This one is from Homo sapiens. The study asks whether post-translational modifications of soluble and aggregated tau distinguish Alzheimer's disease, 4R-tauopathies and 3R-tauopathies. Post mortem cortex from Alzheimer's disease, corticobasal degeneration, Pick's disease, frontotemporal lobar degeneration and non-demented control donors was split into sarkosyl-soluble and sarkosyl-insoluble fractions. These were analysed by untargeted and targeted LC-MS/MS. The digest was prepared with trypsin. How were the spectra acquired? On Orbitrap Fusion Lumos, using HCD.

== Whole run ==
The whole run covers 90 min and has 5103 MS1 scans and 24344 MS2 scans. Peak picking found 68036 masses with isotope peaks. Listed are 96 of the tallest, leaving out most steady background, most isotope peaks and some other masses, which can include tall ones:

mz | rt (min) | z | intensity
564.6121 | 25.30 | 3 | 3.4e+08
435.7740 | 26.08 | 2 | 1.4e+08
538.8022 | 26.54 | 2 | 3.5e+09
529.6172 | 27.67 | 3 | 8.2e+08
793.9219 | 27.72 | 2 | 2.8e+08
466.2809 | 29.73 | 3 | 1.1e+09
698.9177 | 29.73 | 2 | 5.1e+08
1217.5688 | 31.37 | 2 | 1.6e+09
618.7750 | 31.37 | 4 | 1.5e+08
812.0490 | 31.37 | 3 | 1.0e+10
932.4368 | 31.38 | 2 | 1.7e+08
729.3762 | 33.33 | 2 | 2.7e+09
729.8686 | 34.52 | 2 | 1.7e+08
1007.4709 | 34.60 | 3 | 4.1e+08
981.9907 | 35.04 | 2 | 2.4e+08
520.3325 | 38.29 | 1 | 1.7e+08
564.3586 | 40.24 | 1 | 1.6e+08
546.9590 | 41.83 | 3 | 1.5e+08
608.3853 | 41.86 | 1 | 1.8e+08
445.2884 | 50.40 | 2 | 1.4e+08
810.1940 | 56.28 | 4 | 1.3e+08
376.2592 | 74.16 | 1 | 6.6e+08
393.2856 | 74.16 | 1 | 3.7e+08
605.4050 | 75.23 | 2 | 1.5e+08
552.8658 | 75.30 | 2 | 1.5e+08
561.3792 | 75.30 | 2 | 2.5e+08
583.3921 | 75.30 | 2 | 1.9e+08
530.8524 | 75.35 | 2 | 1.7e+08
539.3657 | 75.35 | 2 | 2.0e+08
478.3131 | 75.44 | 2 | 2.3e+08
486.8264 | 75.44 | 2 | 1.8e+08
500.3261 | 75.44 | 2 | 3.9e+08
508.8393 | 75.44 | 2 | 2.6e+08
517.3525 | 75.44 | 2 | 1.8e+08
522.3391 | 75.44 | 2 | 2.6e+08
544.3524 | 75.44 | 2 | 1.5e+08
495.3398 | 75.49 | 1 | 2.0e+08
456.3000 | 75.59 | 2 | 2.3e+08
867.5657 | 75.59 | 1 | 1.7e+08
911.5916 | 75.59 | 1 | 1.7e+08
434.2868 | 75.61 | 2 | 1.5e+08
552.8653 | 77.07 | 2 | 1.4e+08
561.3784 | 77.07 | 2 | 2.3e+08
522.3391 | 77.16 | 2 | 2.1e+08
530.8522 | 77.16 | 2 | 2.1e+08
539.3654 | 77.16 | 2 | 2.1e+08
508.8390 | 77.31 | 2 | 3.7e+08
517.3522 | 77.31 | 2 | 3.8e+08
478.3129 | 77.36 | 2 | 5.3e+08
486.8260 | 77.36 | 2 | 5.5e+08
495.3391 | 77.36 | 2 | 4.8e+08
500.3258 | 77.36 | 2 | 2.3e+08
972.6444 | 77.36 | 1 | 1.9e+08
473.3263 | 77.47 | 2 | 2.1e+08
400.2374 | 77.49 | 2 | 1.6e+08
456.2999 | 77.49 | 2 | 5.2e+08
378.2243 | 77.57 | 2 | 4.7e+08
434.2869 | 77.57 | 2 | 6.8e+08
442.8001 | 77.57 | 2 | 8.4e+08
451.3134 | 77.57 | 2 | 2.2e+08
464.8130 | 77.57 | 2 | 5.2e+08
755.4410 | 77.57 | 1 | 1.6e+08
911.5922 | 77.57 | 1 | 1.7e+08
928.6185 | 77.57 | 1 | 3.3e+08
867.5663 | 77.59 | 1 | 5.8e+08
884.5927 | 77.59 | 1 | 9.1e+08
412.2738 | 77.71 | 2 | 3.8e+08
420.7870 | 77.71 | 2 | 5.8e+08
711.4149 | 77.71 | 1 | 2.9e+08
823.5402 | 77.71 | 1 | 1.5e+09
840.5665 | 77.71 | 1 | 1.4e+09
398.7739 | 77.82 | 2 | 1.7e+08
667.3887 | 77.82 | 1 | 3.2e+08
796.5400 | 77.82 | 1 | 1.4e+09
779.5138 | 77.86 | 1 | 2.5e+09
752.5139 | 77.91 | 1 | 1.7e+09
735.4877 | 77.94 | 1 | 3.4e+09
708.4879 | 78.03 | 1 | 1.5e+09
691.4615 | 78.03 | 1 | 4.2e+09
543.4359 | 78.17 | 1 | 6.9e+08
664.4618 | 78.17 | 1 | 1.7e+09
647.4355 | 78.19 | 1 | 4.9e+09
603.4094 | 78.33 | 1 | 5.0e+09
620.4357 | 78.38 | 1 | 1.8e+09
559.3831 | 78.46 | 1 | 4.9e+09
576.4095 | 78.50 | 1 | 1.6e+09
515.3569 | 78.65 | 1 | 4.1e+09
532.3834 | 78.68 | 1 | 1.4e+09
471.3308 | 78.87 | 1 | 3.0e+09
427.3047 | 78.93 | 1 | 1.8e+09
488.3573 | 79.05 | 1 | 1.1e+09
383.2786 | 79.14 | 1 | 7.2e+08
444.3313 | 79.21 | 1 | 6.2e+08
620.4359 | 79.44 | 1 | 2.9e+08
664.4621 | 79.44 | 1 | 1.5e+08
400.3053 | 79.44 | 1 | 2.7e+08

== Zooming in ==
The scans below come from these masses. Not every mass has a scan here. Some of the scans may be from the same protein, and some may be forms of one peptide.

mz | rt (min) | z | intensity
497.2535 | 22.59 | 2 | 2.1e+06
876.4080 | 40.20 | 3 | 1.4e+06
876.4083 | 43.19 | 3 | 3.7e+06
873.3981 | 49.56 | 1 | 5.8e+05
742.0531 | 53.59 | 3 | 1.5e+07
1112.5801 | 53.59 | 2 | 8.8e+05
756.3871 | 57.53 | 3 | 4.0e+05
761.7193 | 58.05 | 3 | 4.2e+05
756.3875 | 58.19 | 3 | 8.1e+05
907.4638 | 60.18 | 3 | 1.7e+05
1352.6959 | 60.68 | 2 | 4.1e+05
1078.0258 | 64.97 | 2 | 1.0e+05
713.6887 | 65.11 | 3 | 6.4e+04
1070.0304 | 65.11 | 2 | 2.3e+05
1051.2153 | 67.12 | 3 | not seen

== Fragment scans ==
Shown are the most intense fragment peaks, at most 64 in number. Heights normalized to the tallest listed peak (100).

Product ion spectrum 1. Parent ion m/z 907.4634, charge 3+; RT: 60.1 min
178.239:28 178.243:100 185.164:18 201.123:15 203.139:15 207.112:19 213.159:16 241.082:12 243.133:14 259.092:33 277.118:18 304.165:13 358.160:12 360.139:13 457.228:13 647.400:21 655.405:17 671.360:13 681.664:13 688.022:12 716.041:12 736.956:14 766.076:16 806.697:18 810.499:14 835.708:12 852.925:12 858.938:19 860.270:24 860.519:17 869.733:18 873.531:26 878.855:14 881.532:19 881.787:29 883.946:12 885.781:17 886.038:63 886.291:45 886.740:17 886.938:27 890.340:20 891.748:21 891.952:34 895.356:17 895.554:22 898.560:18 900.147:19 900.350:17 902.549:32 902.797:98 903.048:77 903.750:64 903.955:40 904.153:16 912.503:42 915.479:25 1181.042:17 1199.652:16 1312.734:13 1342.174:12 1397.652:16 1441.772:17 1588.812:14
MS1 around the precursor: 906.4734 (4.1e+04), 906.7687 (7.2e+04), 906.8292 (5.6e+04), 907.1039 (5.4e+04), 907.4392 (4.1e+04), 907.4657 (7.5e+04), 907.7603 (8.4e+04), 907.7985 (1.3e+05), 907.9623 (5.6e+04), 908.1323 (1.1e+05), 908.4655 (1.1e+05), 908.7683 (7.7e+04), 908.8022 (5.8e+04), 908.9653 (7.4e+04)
Assignments: 185.164 a_2; 203.139 y_2; 213.159 b_2; 457.228 b_4; 671.360 b_6; 858.938 b_15 2+; 915.479 b_16 2+; 1199.652 b_11; 1312.734 b_12; 1441.772 b_13; 1588.812 b_14
Suggested sequence: VLDELTLTKADLEM(ox)QIESLTEELA
Assignment confidence: probable
From: Keratin, type I cytoskeletal 10 (KRT10, P13645) (or a close relative)

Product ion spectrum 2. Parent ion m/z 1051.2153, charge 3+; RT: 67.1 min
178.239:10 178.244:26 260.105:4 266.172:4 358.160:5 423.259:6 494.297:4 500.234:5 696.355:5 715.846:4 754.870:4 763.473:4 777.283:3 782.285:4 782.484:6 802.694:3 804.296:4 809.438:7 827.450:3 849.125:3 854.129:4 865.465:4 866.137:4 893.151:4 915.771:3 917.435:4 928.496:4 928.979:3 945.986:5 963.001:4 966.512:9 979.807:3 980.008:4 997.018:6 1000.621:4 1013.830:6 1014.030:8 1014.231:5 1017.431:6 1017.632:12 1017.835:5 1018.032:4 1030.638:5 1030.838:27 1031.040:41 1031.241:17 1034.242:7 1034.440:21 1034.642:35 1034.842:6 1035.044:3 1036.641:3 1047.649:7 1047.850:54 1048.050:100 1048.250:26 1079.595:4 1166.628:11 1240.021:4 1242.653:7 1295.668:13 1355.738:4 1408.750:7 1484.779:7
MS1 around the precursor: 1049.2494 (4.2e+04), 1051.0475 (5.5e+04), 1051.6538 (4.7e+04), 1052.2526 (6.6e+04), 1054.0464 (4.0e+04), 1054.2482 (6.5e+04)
Assignments: 423.259 y_3; 494.297 y_4; 500.234 b_4; 696.355 b_6-H2O; 809.438 b_7-H2O; 827.450 b_7; 865.465 y_7; 928.496 b_8; 928.979 b_16 2+; 966.512 y_8; 1079.595 y_9; 1166.628 y_10; 1242.653 b_11; 1295.668 y_11; 1355.738 b_12; 1408.750 y_12; 1484.779 b_13
Suggested sequence: (carb)-VLDELTLTKADLEMQIESLTEELAYLK
Assignment confidence: probable
From: Keratin, type I cytoskeletal 10 (KRT10, P13645) (or a close relative)

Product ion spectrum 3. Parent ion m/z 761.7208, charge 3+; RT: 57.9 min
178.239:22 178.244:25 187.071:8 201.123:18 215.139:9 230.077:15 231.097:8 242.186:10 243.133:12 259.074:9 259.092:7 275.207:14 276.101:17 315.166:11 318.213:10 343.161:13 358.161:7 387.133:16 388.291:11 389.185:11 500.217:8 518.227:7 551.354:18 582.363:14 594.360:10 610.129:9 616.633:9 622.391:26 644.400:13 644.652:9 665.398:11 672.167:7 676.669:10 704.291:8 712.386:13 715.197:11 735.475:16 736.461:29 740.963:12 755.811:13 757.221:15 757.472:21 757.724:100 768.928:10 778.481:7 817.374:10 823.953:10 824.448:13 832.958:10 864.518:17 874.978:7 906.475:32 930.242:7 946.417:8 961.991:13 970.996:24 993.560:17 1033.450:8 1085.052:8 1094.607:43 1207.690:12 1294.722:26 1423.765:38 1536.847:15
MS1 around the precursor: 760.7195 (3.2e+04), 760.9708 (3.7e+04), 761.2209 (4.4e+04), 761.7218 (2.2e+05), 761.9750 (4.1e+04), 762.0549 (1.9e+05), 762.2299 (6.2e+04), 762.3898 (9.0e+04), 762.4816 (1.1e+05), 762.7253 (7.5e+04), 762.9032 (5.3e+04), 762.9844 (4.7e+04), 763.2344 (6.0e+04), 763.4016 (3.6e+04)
Assignments: 201.123 int SL; 215.139 int LT; 230.077 b_2; 231.097 int TE; 242.186 int LK; 243.133 int LE; 259.092 int EE; 275.207 y_2; 276.101 int M(ox)Q; 315.166 a_3; 343.161 b_3; 358.161 int DLE; 388.291 y_3; 389.185 int M(ox)QI; 518.227 int LEM(ox)Q; 551.354 y_4; 622.391 y_5; 712.386 y_12 2+; 735.475 y_6; 768.928 y_13 2+; 823.953 y_14-H2O 2+; 824.448 y_14-NH3 2+; 832.958 y_14 2+; 864.518 y_7; 906.475 y_15 2+; 961.991 y_16-H2O 2+; 970.996 y_16 2+; 993.560 y_8; 1085.052 y_18 2+; 1094.607 y_9; 1207.690 y_10; 1294.722 y_11; 1423.765 y_12; 1536.847 y_13
Suggested sequence: (carb)-ADLEM(ox)QIESLTEELAYLKK
Assignment confidence: probable
From: Keratin, type I cytoskeletal 10 (KRT10, P13645) (or a close relative)

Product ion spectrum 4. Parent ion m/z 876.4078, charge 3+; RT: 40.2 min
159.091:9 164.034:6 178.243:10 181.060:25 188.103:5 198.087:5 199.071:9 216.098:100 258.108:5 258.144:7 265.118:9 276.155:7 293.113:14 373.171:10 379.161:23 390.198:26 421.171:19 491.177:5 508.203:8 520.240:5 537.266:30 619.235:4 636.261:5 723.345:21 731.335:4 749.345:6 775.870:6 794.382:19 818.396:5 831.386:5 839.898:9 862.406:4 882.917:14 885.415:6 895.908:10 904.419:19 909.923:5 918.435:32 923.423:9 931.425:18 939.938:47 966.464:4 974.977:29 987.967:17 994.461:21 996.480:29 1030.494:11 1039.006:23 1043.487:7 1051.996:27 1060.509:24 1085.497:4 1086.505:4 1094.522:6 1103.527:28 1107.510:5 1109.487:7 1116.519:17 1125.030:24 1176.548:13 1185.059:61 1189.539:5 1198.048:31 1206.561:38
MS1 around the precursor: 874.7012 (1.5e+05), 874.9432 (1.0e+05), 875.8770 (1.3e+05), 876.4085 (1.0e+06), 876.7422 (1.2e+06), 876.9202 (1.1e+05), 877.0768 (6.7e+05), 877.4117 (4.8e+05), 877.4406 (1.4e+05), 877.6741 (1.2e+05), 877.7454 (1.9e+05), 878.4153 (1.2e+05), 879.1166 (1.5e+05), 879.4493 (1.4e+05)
Assignments: 159.091 imm. W; 188.103 a_2; 198.087 b_2-H2O; 199.071 b_2-NH3; 216.098 b_2; 258.108 int EQ; 258.144 y_2-H2O; 265.118 int YE-CO; 276.155 y_2; 293.113 int YE; 373.171 y_3-NH3; 379.161 b_3; 390.198 y_3; 421.171 int QYE; 491.177 b_4-NH3; 508.203 b_4; 520.240 y_4-NH3; 537.266 y_4; 619.235 b_5-NH3; 636.261 b_5; 723.345 y_5; 731.335 b_6-H2O; 749.345 b_6; 775.870 y_12 2+; 794.382 y_6; 831.386 y_13-NH3 2+; 839.898 y_13 2+; 895.908 y_14-NH3 2+; 904.419 y_14 2+; 923.423 y_7; 939.938 y_15 2+; 987.967 y_16-NH3 2+; 994.461 y_8; 996.480 y_16 2+; 1051.996 y_17-NH3 2+; 1060.509 y_17 2+; 1109.487 y_9; 1116.519 y_18-NH3 2+; 1125.030 y_18 2+; 1198.048 y_19-NH3 2+; 1206.561 y_19 2+
Suggested sequence: SQYEQLAEQNRK(carb)DAEAWFNEK
Assignment confidence: probable
From: Keratin, type I cytoskeletal 10 (KRT10, P13645) (or a close relative)

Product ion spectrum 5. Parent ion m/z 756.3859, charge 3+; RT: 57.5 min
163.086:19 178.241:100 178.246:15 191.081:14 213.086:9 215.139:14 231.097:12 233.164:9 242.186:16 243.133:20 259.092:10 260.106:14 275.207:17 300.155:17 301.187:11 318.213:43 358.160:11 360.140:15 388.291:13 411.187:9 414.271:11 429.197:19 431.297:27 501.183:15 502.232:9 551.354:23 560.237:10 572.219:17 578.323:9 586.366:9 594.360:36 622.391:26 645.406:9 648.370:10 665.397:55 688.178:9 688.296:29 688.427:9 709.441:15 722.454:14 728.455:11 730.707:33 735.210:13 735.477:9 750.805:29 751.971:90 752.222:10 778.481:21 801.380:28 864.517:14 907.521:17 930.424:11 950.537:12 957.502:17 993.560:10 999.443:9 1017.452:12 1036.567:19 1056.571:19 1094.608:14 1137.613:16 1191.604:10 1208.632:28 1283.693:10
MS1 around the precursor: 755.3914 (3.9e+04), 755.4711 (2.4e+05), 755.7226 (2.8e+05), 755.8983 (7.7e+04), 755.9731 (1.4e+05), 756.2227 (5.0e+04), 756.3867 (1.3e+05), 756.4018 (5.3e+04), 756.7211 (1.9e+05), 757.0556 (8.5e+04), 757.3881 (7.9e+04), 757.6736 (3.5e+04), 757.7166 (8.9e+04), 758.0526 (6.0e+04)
Assignments: 300.155 b_3; 301.187 y_2-NH3; 318.213 y_2; 358.160 int DLE; 360.140 int TEE; 411.187 b_4-H2O; 414.271 y_3-NH3; 429.197 b_4; 431.297 y_3; 502.232 int LEMQ; 560.237 b_5; 594.360 y_4; 648.370 y_5-NH3; 665.397 y_5; 688.296 b_6; 778.481 y_6; 801.380 b_7; 907.521 y_7; 930.424 b_8; 999.443 b_9-H2O; 1017.452 b_9; 1036.567 y_8; 1137.613 y_9
Suggested sequence: ADLEMQIESLTEELAYLK(carb)K
Assignment confidence: probable
From: Keratin, type I cytoskeletal 10 (KRT10, P13645) (or a close relative)

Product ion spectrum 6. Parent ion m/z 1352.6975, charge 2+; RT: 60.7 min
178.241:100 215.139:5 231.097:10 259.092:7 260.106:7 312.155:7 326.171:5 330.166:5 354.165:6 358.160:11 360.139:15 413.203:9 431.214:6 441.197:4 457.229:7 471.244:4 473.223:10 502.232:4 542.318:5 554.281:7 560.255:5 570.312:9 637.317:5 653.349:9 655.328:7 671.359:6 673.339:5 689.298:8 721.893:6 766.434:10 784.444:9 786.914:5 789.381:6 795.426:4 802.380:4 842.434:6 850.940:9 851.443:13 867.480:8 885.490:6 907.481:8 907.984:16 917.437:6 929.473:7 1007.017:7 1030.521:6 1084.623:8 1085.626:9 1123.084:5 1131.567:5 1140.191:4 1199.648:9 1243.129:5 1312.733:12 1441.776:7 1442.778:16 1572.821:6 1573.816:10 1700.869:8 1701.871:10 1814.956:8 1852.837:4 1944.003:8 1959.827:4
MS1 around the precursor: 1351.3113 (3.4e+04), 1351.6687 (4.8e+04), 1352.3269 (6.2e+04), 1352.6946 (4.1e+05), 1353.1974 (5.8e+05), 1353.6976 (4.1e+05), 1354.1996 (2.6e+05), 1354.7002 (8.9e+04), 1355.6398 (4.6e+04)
Against scan 1, the neutral mass is about 15.99 Da lighter. Recurring here: scan 1's b_4, b_6, b_11, b_12 and b_13. Shifted by that mass, divided by the ion's charge: scan 1's b_14 to 1572.821, b_15 2+ to 850.940, b_16 2+ to 907.481.
Assignments: 312.155 int IES-H2O; 330.166 int IES; 358.160 int LDE; 360.139 int TEE; 431.214 int ESLT; 457.229 b_4; 471.244 int LDEL; 473.223 int LTEE; 502.232 int LEMQ; 542.318 a_5; 570.312 b_5; 653.349 b_6-H2O; 671.359 b_6; 766.434 b_7-H2O; 784.444 b_7; 786.914 b_14 2+; 842.434 b_15-NH3 2+; 850.940 b_15 2+; 851.443 b_15 2+ M+1; 867.480 b_8-H2O; 885.490 b_8; 907.481 b_16 2+; 907.984 b_16 2+ M+1; 1084.623 b_10; 1085.626 b_10 M+1; 1199.648 b_11; 1312.733 b_12; 1441.776 b_13; 1572.821 b_14; 1573.816 b_14 M+1; 1700.869 b_15; 1701.871 b_15 M+1
Suggested sequence: VLDELTLTKADLEMQIESLTEELA
Assignment confidence: confident
From: Keratin, type I cytoskeletal 10 (KRT10, P13645) (or a close relative)

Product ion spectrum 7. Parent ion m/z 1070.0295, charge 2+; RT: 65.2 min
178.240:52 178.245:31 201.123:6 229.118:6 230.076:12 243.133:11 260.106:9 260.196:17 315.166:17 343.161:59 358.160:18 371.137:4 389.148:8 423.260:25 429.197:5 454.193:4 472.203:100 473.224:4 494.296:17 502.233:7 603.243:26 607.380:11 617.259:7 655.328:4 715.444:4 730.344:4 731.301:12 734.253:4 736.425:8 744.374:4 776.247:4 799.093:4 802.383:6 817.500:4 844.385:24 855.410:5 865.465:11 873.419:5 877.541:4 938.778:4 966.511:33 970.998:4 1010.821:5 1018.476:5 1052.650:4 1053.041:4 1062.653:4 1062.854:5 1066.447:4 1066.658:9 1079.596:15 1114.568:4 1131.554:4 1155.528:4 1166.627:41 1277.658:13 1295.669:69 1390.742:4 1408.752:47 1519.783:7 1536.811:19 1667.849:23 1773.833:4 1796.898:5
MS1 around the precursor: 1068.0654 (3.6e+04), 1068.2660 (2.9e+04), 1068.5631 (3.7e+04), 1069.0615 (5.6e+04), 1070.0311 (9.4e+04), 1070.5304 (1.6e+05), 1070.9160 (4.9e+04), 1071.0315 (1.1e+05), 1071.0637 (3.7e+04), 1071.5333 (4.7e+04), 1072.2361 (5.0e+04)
Relative to scan 2, this peptide measures about 1012.58 Da lighter. Shared peaks include scan 2's y_3, y_4, y_7, y_8, y_9, y_10, y_11 and y_12. Shifted by that mass: that scan's b_11 to 230.076 (b_2 here), b_12 to 343.161 (b_3 here), b_13 to 472.203 (b_4 here).
Assignments: 201.123 int SL; 229.118 int DL; 230.076 b_2; 243.133 int LE; 260.106 int MQ; 260.196 y_2; 315.166 a_3; 343.161 b_3; 358.160 int DLE; 371.137 int EMQ-H2O; 389.148 int EMQ; 423.260 y_3; 454.193 b_4-H2O; 472.203 b_4; 473.224 int LTEE; 494.296 y_4; 502.233 int LEMQ; 603.243 b_5; 607.380 y_5; 731.301 b_6; 736.425 y_6; 844.385 b_7; 865.465 y_7; 966.511 y_8; 1079.596 y_9; 1155.528 b_10-H2O; 1166.627 y_10; 1277.658 y_11-H2O; 1295.669 y_11; 1390.742 y_12-H2O; 1408.752 y_12; 1519.783 y_13-NH3; 1536.811 y_13; 1667.849 y_14; 1796.898 y_15
Suggested sequence: (carb)-ADLEMQIESLTEELAYLK
Assignment confidence: probable
From: Keratin, type I cytoskeletal 10 (KRT10, P13645) (or a close relative)

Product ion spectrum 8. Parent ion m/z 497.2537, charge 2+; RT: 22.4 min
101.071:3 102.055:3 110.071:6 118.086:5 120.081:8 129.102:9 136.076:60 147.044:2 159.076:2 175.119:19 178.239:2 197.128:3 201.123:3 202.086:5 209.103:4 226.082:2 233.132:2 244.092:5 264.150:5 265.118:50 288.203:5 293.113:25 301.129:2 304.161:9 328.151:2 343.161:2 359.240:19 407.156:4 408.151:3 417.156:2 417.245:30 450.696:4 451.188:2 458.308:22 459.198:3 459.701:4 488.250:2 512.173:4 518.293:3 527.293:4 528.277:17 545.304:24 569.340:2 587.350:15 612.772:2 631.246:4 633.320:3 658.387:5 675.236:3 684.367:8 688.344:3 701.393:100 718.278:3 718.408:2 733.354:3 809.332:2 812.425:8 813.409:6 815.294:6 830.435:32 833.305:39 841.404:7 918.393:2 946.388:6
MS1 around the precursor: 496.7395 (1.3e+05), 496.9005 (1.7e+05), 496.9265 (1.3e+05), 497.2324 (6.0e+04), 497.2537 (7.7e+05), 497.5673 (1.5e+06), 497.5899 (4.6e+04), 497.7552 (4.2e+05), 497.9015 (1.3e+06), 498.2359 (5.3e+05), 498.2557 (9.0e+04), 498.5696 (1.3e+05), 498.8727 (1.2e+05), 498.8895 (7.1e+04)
Assignments: 102.055 imm. E; 136.076 imm. Y; 175.119 y_1; 226.082 int EN-H2O; 244.092 int EN; 265.118 a_2; 288.203 y_2; 293.113 b_2; 343.161 int NEV; 359.240 y_3; 407.156 b_3; 458.308 y_4; 488.250 parent-H2O 2+; 569.340 y_5-H2O; 587.350 y_5; 684.367 y_6-NH3; 701.393 y_6; 812.425 y_7-H2O; 813.409 y_7-NH3; 830.435 y_7
Suggested sequence: YENEVALR
Assignment confidence: confident
From: Keratin, type I cytoskeletal 10 (KRT10, P13645) (or a close relative)

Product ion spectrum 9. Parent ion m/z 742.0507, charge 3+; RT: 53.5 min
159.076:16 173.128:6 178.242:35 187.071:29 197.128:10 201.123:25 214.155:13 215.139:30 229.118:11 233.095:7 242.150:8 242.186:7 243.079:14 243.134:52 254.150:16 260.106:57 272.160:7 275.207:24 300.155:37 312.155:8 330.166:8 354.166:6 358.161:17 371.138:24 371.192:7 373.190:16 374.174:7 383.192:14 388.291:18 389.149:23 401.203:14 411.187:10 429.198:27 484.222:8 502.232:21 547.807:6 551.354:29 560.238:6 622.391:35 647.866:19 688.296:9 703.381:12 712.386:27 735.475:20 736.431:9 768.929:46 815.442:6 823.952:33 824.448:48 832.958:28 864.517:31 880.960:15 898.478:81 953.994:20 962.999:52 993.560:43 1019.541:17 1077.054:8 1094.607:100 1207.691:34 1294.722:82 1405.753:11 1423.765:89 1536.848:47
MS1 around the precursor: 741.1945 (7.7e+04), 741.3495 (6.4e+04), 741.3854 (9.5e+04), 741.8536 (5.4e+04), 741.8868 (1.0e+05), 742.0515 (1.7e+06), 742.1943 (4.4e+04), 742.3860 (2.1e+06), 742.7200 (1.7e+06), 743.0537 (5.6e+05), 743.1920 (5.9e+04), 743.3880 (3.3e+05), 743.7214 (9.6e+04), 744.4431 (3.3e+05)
Against scan 5, the neutral mass is about 43.01 Da lighter. Recurring here: that scan's b_3, b_4, b_5 and b_6. Shifted by that mass: scan 5's y_2 to 275.207, y_3 to 388.291, y_4 to 551.354, y_5 to 622.391, y_6 to 735.475.
Assignments: 159.076 a_2; 173.128 int SL-CO; 187.071 b_2; 197.128 int LT-H2O; 201.123 int SL; 214.155 int QI-CO; 215.139 int LT; 229.118 int DL; 242.150 int QI; 242.186 int LK; 243.134 int LE; 260.106 int MQ; 272.160 a_3; 275.207 y_2; 300.155 b_3; 312.155 int IES-H2O; 330.166 int IES; 358.161 int DLE; 371.138 int EMQ-H2O; 371.192 int QIE; 373.190 int MQI; 374.174 int LEM; 388.291 y_3; 389.149 int EMQ; 401.203 a_4; 411.187 b_4-H2O; 429.198 b_4; 502.232 int LEMQ; 547.807 y_9 2+; 551.354 y_4; 560.238 b_5; 622.391 y_5; 647.866 y_11 2+; 688.296 b_6; 703.381 y_12-H2O 2+; 712.386 y_12 2+; 735.475 y_6; 768.929 y_13 2+; 823.952 y_14-H2O 2+; 824.448 y_14-NH3 2+; 832.958 y_14 2+; 864.517 y_7; 898.478 y_15 2+; 953.994 y_16-H2O 2+; 962.999 y_16 2+; 993.560 y_8; 1019.541 y_17 2+; 1077.054 y_18 2+; 1094.607 y_9; 1207.691 y_10; 1294.722 y_11; 1405.753 y_12-H2O; 1423.765 y_12; 1536.848 y_13
Suggested sequence: ADLEMQIESLTEELAYLKK
Assignment confidence: confident
From: Keratin, type I cytoskeletal 10 (KRT10, P13645) (or a close relative)

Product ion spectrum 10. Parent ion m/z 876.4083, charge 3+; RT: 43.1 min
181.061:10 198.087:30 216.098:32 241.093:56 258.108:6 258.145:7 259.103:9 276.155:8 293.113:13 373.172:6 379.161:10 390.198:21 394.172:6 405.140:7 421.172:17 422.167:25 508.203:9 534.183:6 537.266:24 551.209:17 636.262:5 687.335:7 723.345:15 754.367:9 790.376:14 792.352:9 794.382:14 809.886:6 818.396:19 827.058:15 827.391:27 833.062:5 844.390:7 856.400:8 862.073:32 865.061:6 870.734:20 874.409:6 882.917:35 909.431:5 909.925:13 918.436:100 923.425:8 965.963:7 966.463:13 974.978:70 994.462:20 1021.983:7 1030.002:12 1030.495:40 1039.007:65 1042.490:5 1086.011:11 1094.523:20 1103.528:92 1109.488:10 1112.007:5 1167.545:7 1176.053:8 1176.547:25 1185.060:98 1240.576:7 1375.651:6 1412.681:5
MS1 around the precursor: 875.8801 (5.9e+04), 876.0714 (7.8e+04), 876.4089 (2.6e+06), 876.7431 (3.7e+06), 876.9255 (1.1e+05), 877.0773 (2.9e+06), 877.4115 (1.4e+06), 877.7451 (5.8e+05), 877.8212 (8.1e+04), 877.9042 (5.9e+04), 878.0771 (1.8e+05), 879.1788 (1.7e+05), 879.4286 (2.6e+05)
The same precursor as scan 4, but 3 min later. A modification may sit on another residue here, which would move the fragments between the two sites. Shared peaks include that scan's y_2, y_3, y_4, y_5, y_6, y_7, y_8 and y_9.
Assignments: 241.093 b_2-H2O; 258.108 int EQ; 258.145 y_2-H2O; 259.103 b_2; 276.155 y_2; 293.113 int YE; 373.172 y_3-NH3; 390.198 y_3; 394.172 a_3; 405.140 b_3-NH3; 421.172 int QYE; 422.167 b_3; 534.183 b_4-NH3; 537.266 y_4; 551.209 b_4; 723.345 y_5; 754.367 y_12 2+; 790.376 y_19 3+; 792.352 b_6; 794.382 y_6; 809.886 y_13-NH3 2+; 818.396 y_13 2+; 833.062 y_20 3+; 844.390 b_14-NH3 2+; 870.734 parent-NH3 3+; 874.409 y_14-NH3 2+; 882.917 y_14 2+; 909.431 y_15-H2O 2+; 909.925 y_15-NH3 2+; 918.436 y_15 2+; 923.425 y_7; 966.463 y_16-NH3 2+; 974.978 y_16 2+; 994.462 y_8; 1030.002 y_17-H2O 2+; 1030.495 y_17-NH3 2+; 1039.007 y_17 2+; 1094.523 y_18-H2O 2+; 1103.528 y_18 2+; 1109.488 y_9; 1176.053 y_19-H2O 2+; 1185.060 y_19 2+; 1240.576 y_20-NH3 2+
Suggested sequence: (carb)-SQYEQLAEQNRKDAEAWFNEK
Assignment confidence: probable
From: Keratin, type I cytoskeletal 10 (KRT10, P13645) (or a close relative)

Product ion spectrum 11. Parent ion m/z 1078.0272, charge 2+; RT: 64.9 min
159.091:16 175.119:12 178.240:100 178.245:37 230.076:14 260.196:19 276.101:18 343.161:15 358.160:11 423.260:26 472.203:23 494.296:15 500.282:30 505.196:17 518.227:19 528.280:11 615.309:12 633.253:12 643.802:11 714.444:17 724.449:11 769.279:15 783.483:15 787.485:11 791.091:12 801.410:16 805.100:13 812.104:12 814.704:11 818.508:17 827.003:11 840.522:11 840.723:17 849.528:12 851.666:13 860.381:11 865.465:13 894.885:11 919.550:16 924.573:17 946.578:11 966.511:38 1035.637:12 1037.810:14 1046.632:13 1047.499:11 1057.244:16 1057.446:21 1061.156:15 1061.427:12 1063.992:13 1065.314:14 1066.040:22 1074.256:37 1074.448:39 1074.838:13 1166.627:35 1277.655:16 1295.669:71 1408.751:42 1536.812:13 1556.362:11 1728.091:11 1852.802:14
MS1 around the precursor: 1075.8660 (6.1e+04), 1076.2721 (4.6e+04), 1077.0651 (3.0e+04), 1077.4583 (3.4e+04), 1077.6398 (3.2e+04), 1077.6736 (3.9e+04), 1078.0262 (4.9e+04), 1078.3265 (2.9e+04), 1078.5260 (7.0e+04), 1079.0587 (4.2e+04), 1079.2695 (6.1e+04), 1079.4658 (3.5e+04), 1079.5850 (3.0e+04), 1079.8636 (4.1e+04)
Against scan 7, the neutral mass is about 16.00 Da heavier. The peaks in common include that scan's y_3, y_4, y_7, y_8, y_10, y_11, y_12 and y_13. Shifted by that mass: that scan's b_7 to 860.381.
Assignments: 230.076 b_2; 260.196 y_2; 343.161 b_3; 358.160 int DLE; 423.260 y_3; 472.203 b_4; 494.296 y_4; 505.196 int DLEM(ox); 518.227 int LEM(ox)Q; 860.381 b_7; 865.465 y_7; 966.511 y_8; 1166.627 y_10; 1277.655 y_11-H2O; 1295.669 y_11; 1408.751 y_12; 1536.812 y_13
Suggested sequence: (carb)-ADLEM(ox)QIESLTEELAYLK
Assignment confidence: likely
From: Keratin, type I cytoskeletal 10 (KRT10, P13645) (or a close relative), if the peptide is right

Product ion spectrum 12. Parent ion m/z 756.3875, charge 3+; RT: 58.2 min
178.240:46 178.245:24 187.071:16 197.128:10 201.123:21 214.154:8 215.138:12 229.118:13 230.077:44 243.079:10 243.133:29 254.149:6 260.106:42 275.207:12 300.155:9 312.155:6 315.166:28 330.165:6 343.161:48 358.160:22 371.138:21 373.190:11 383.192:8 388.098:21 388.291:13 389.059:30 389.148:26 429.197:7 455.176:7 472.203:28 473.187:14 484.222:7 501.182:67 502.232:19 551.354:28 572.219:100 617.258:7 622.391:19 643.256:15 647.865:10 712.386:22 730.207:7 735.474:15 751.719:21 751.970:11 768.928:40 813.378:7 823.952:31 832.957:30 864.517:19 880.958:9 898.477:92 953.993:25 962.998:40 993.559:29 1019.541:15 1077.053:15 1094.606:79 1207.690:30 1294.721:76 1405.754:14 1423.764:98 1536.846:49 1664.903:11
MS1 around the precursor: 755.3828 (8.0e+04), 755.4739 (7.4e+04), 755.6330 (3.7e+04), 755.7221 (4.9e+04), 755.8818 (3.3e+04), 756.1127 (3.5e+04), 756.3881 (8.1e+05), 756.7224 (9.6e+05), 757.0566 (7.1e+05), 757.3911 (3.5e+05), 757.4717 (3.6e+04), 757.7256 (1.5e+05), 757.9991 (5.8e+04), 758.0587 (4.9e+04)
Against scan 3, the neutral mass is about 16.00 Da lighter. The peaks in common include scan 3's y_9, y_10, y_11, y_12, y_12 2+, y_13, y_13 2+ and y_14 2+. Shifted by that mass, divided by the ion's charge: scan 3's y_15 2+ to 898.477, y_16 2+ to 962.998, y_18 2+ to 1077.053.
Assignments: 197.128 int LT-H2O; 201.123 int SL; 215.138 int LT; 229.118 int DL; 230.077 b_2; 243.133 int LE; 260.106 int MQ; 275.207 y_2; 312.155 int IES-H2O; 315.166 a_3; 330.165 int IES; 343.161 b_3; 358.160 int DLE; 371.138 int EMQ-H2O; 373.190 int MQI; 388.291 y_3; 389.148 int EMQ; 472.203 b_4; 502.232 int LEMQ; 551.354 y_4; 622.391 y_5; 647.865 y_11 2+; 712.386 y_12 2+; 735.474 y_6; 768.928 y_13 2+; 823.952 y_14-H2O 2+; 832.957 y_14 2+; 864.517 y_7; 898.477 y_15 2+; 953.993 y_16-H2O 2+; 962.998 y_16 2+; 993.559 y_8; 1019.541 y_17 2+; 1077.053 y_18 2+; 1094.606 y_9; 1207.690 y_10; 1294.721 y_11; 1405.754 y_12-H2O; 1423.764 y_12; 1536.846 y_13; 1664.903 y_14
Suggested sequence: (carb)-ADLEMQIESLTEELAYLKK
Assignment confidence: likely
From: Keratin, type I cytoskeletal 10 (KRT10, P13645) (or a close relative), if the peptide is right

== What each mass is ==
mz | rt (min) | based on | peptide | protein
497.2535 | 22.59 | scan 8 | YENEVALR | KRT10 (or a close relative)
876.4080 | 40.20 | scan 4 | SQYEQLAEQNRK(carb)DAEAWFNEK | KRT10 (or a close relative)
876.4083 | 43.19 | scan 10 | (carb)-SQYEQLAEQNRKDAEAWFNEK | KRT10 (or a close relative)
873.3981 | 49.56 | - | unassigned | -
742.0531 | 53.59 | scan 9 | ADLEMQIESLTEELAYLKK | KRT10 (or a close relative)
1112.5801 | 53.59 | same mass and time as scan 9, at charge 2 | ADLEMQIESLTEELAYLKK | KRT10 (or a close relative)
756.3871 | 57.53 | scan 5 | ADLEMQIESLTEELAYLK(carb)K | KRT10 (or a close relative)
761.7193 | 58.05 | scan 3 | (carb)-ADLEM(ox)QIESLTEELAYLKK | KRT10 (or a close relative)
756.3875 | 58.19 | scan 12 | (carb)-ADLEMQIESLTEELAYLKK (uncertain) | KRT10 (or a close relative), if the peptide is right
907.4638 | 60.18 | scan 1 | VLDELTLTKADLEM(ox)QIESLTEELA | KRT10 (or a close relative)
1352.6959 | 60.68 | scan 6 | VLDELTLTKADLEMQIESLTEELA | KRT10 (or a close relative)
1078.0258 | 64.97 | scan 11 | (carb)-ADLEM(ox)QIESLTEELAYLK (uncertain) | KRT10 (or a close relative), if the peptide is right
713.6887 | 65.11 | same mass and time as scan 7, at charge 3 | (carb)-ADLEMQIESLTEELAYLK | KRT10 (or a close relative)
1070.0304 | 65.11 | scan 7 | (carb)-ADLEMQIESLTEELAYLK | KRT10 (or a close relative)
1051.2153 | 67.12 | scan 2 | (carb)-VLDELTLTKADLEMQIESLTEELAYLK | KRT10 (or a close relative)

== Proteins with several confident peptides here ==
- Scans 1, 2, 3, 4, 5, 6, 7, 8, 9 and 10: 6 peptides of Keratin, type I cytoskeletal 10 (KRT10, P13645). These scans cover residues 238-245, 258-285 and 323-343 of its 584 residues. Scans 11 and 12 may belong here too.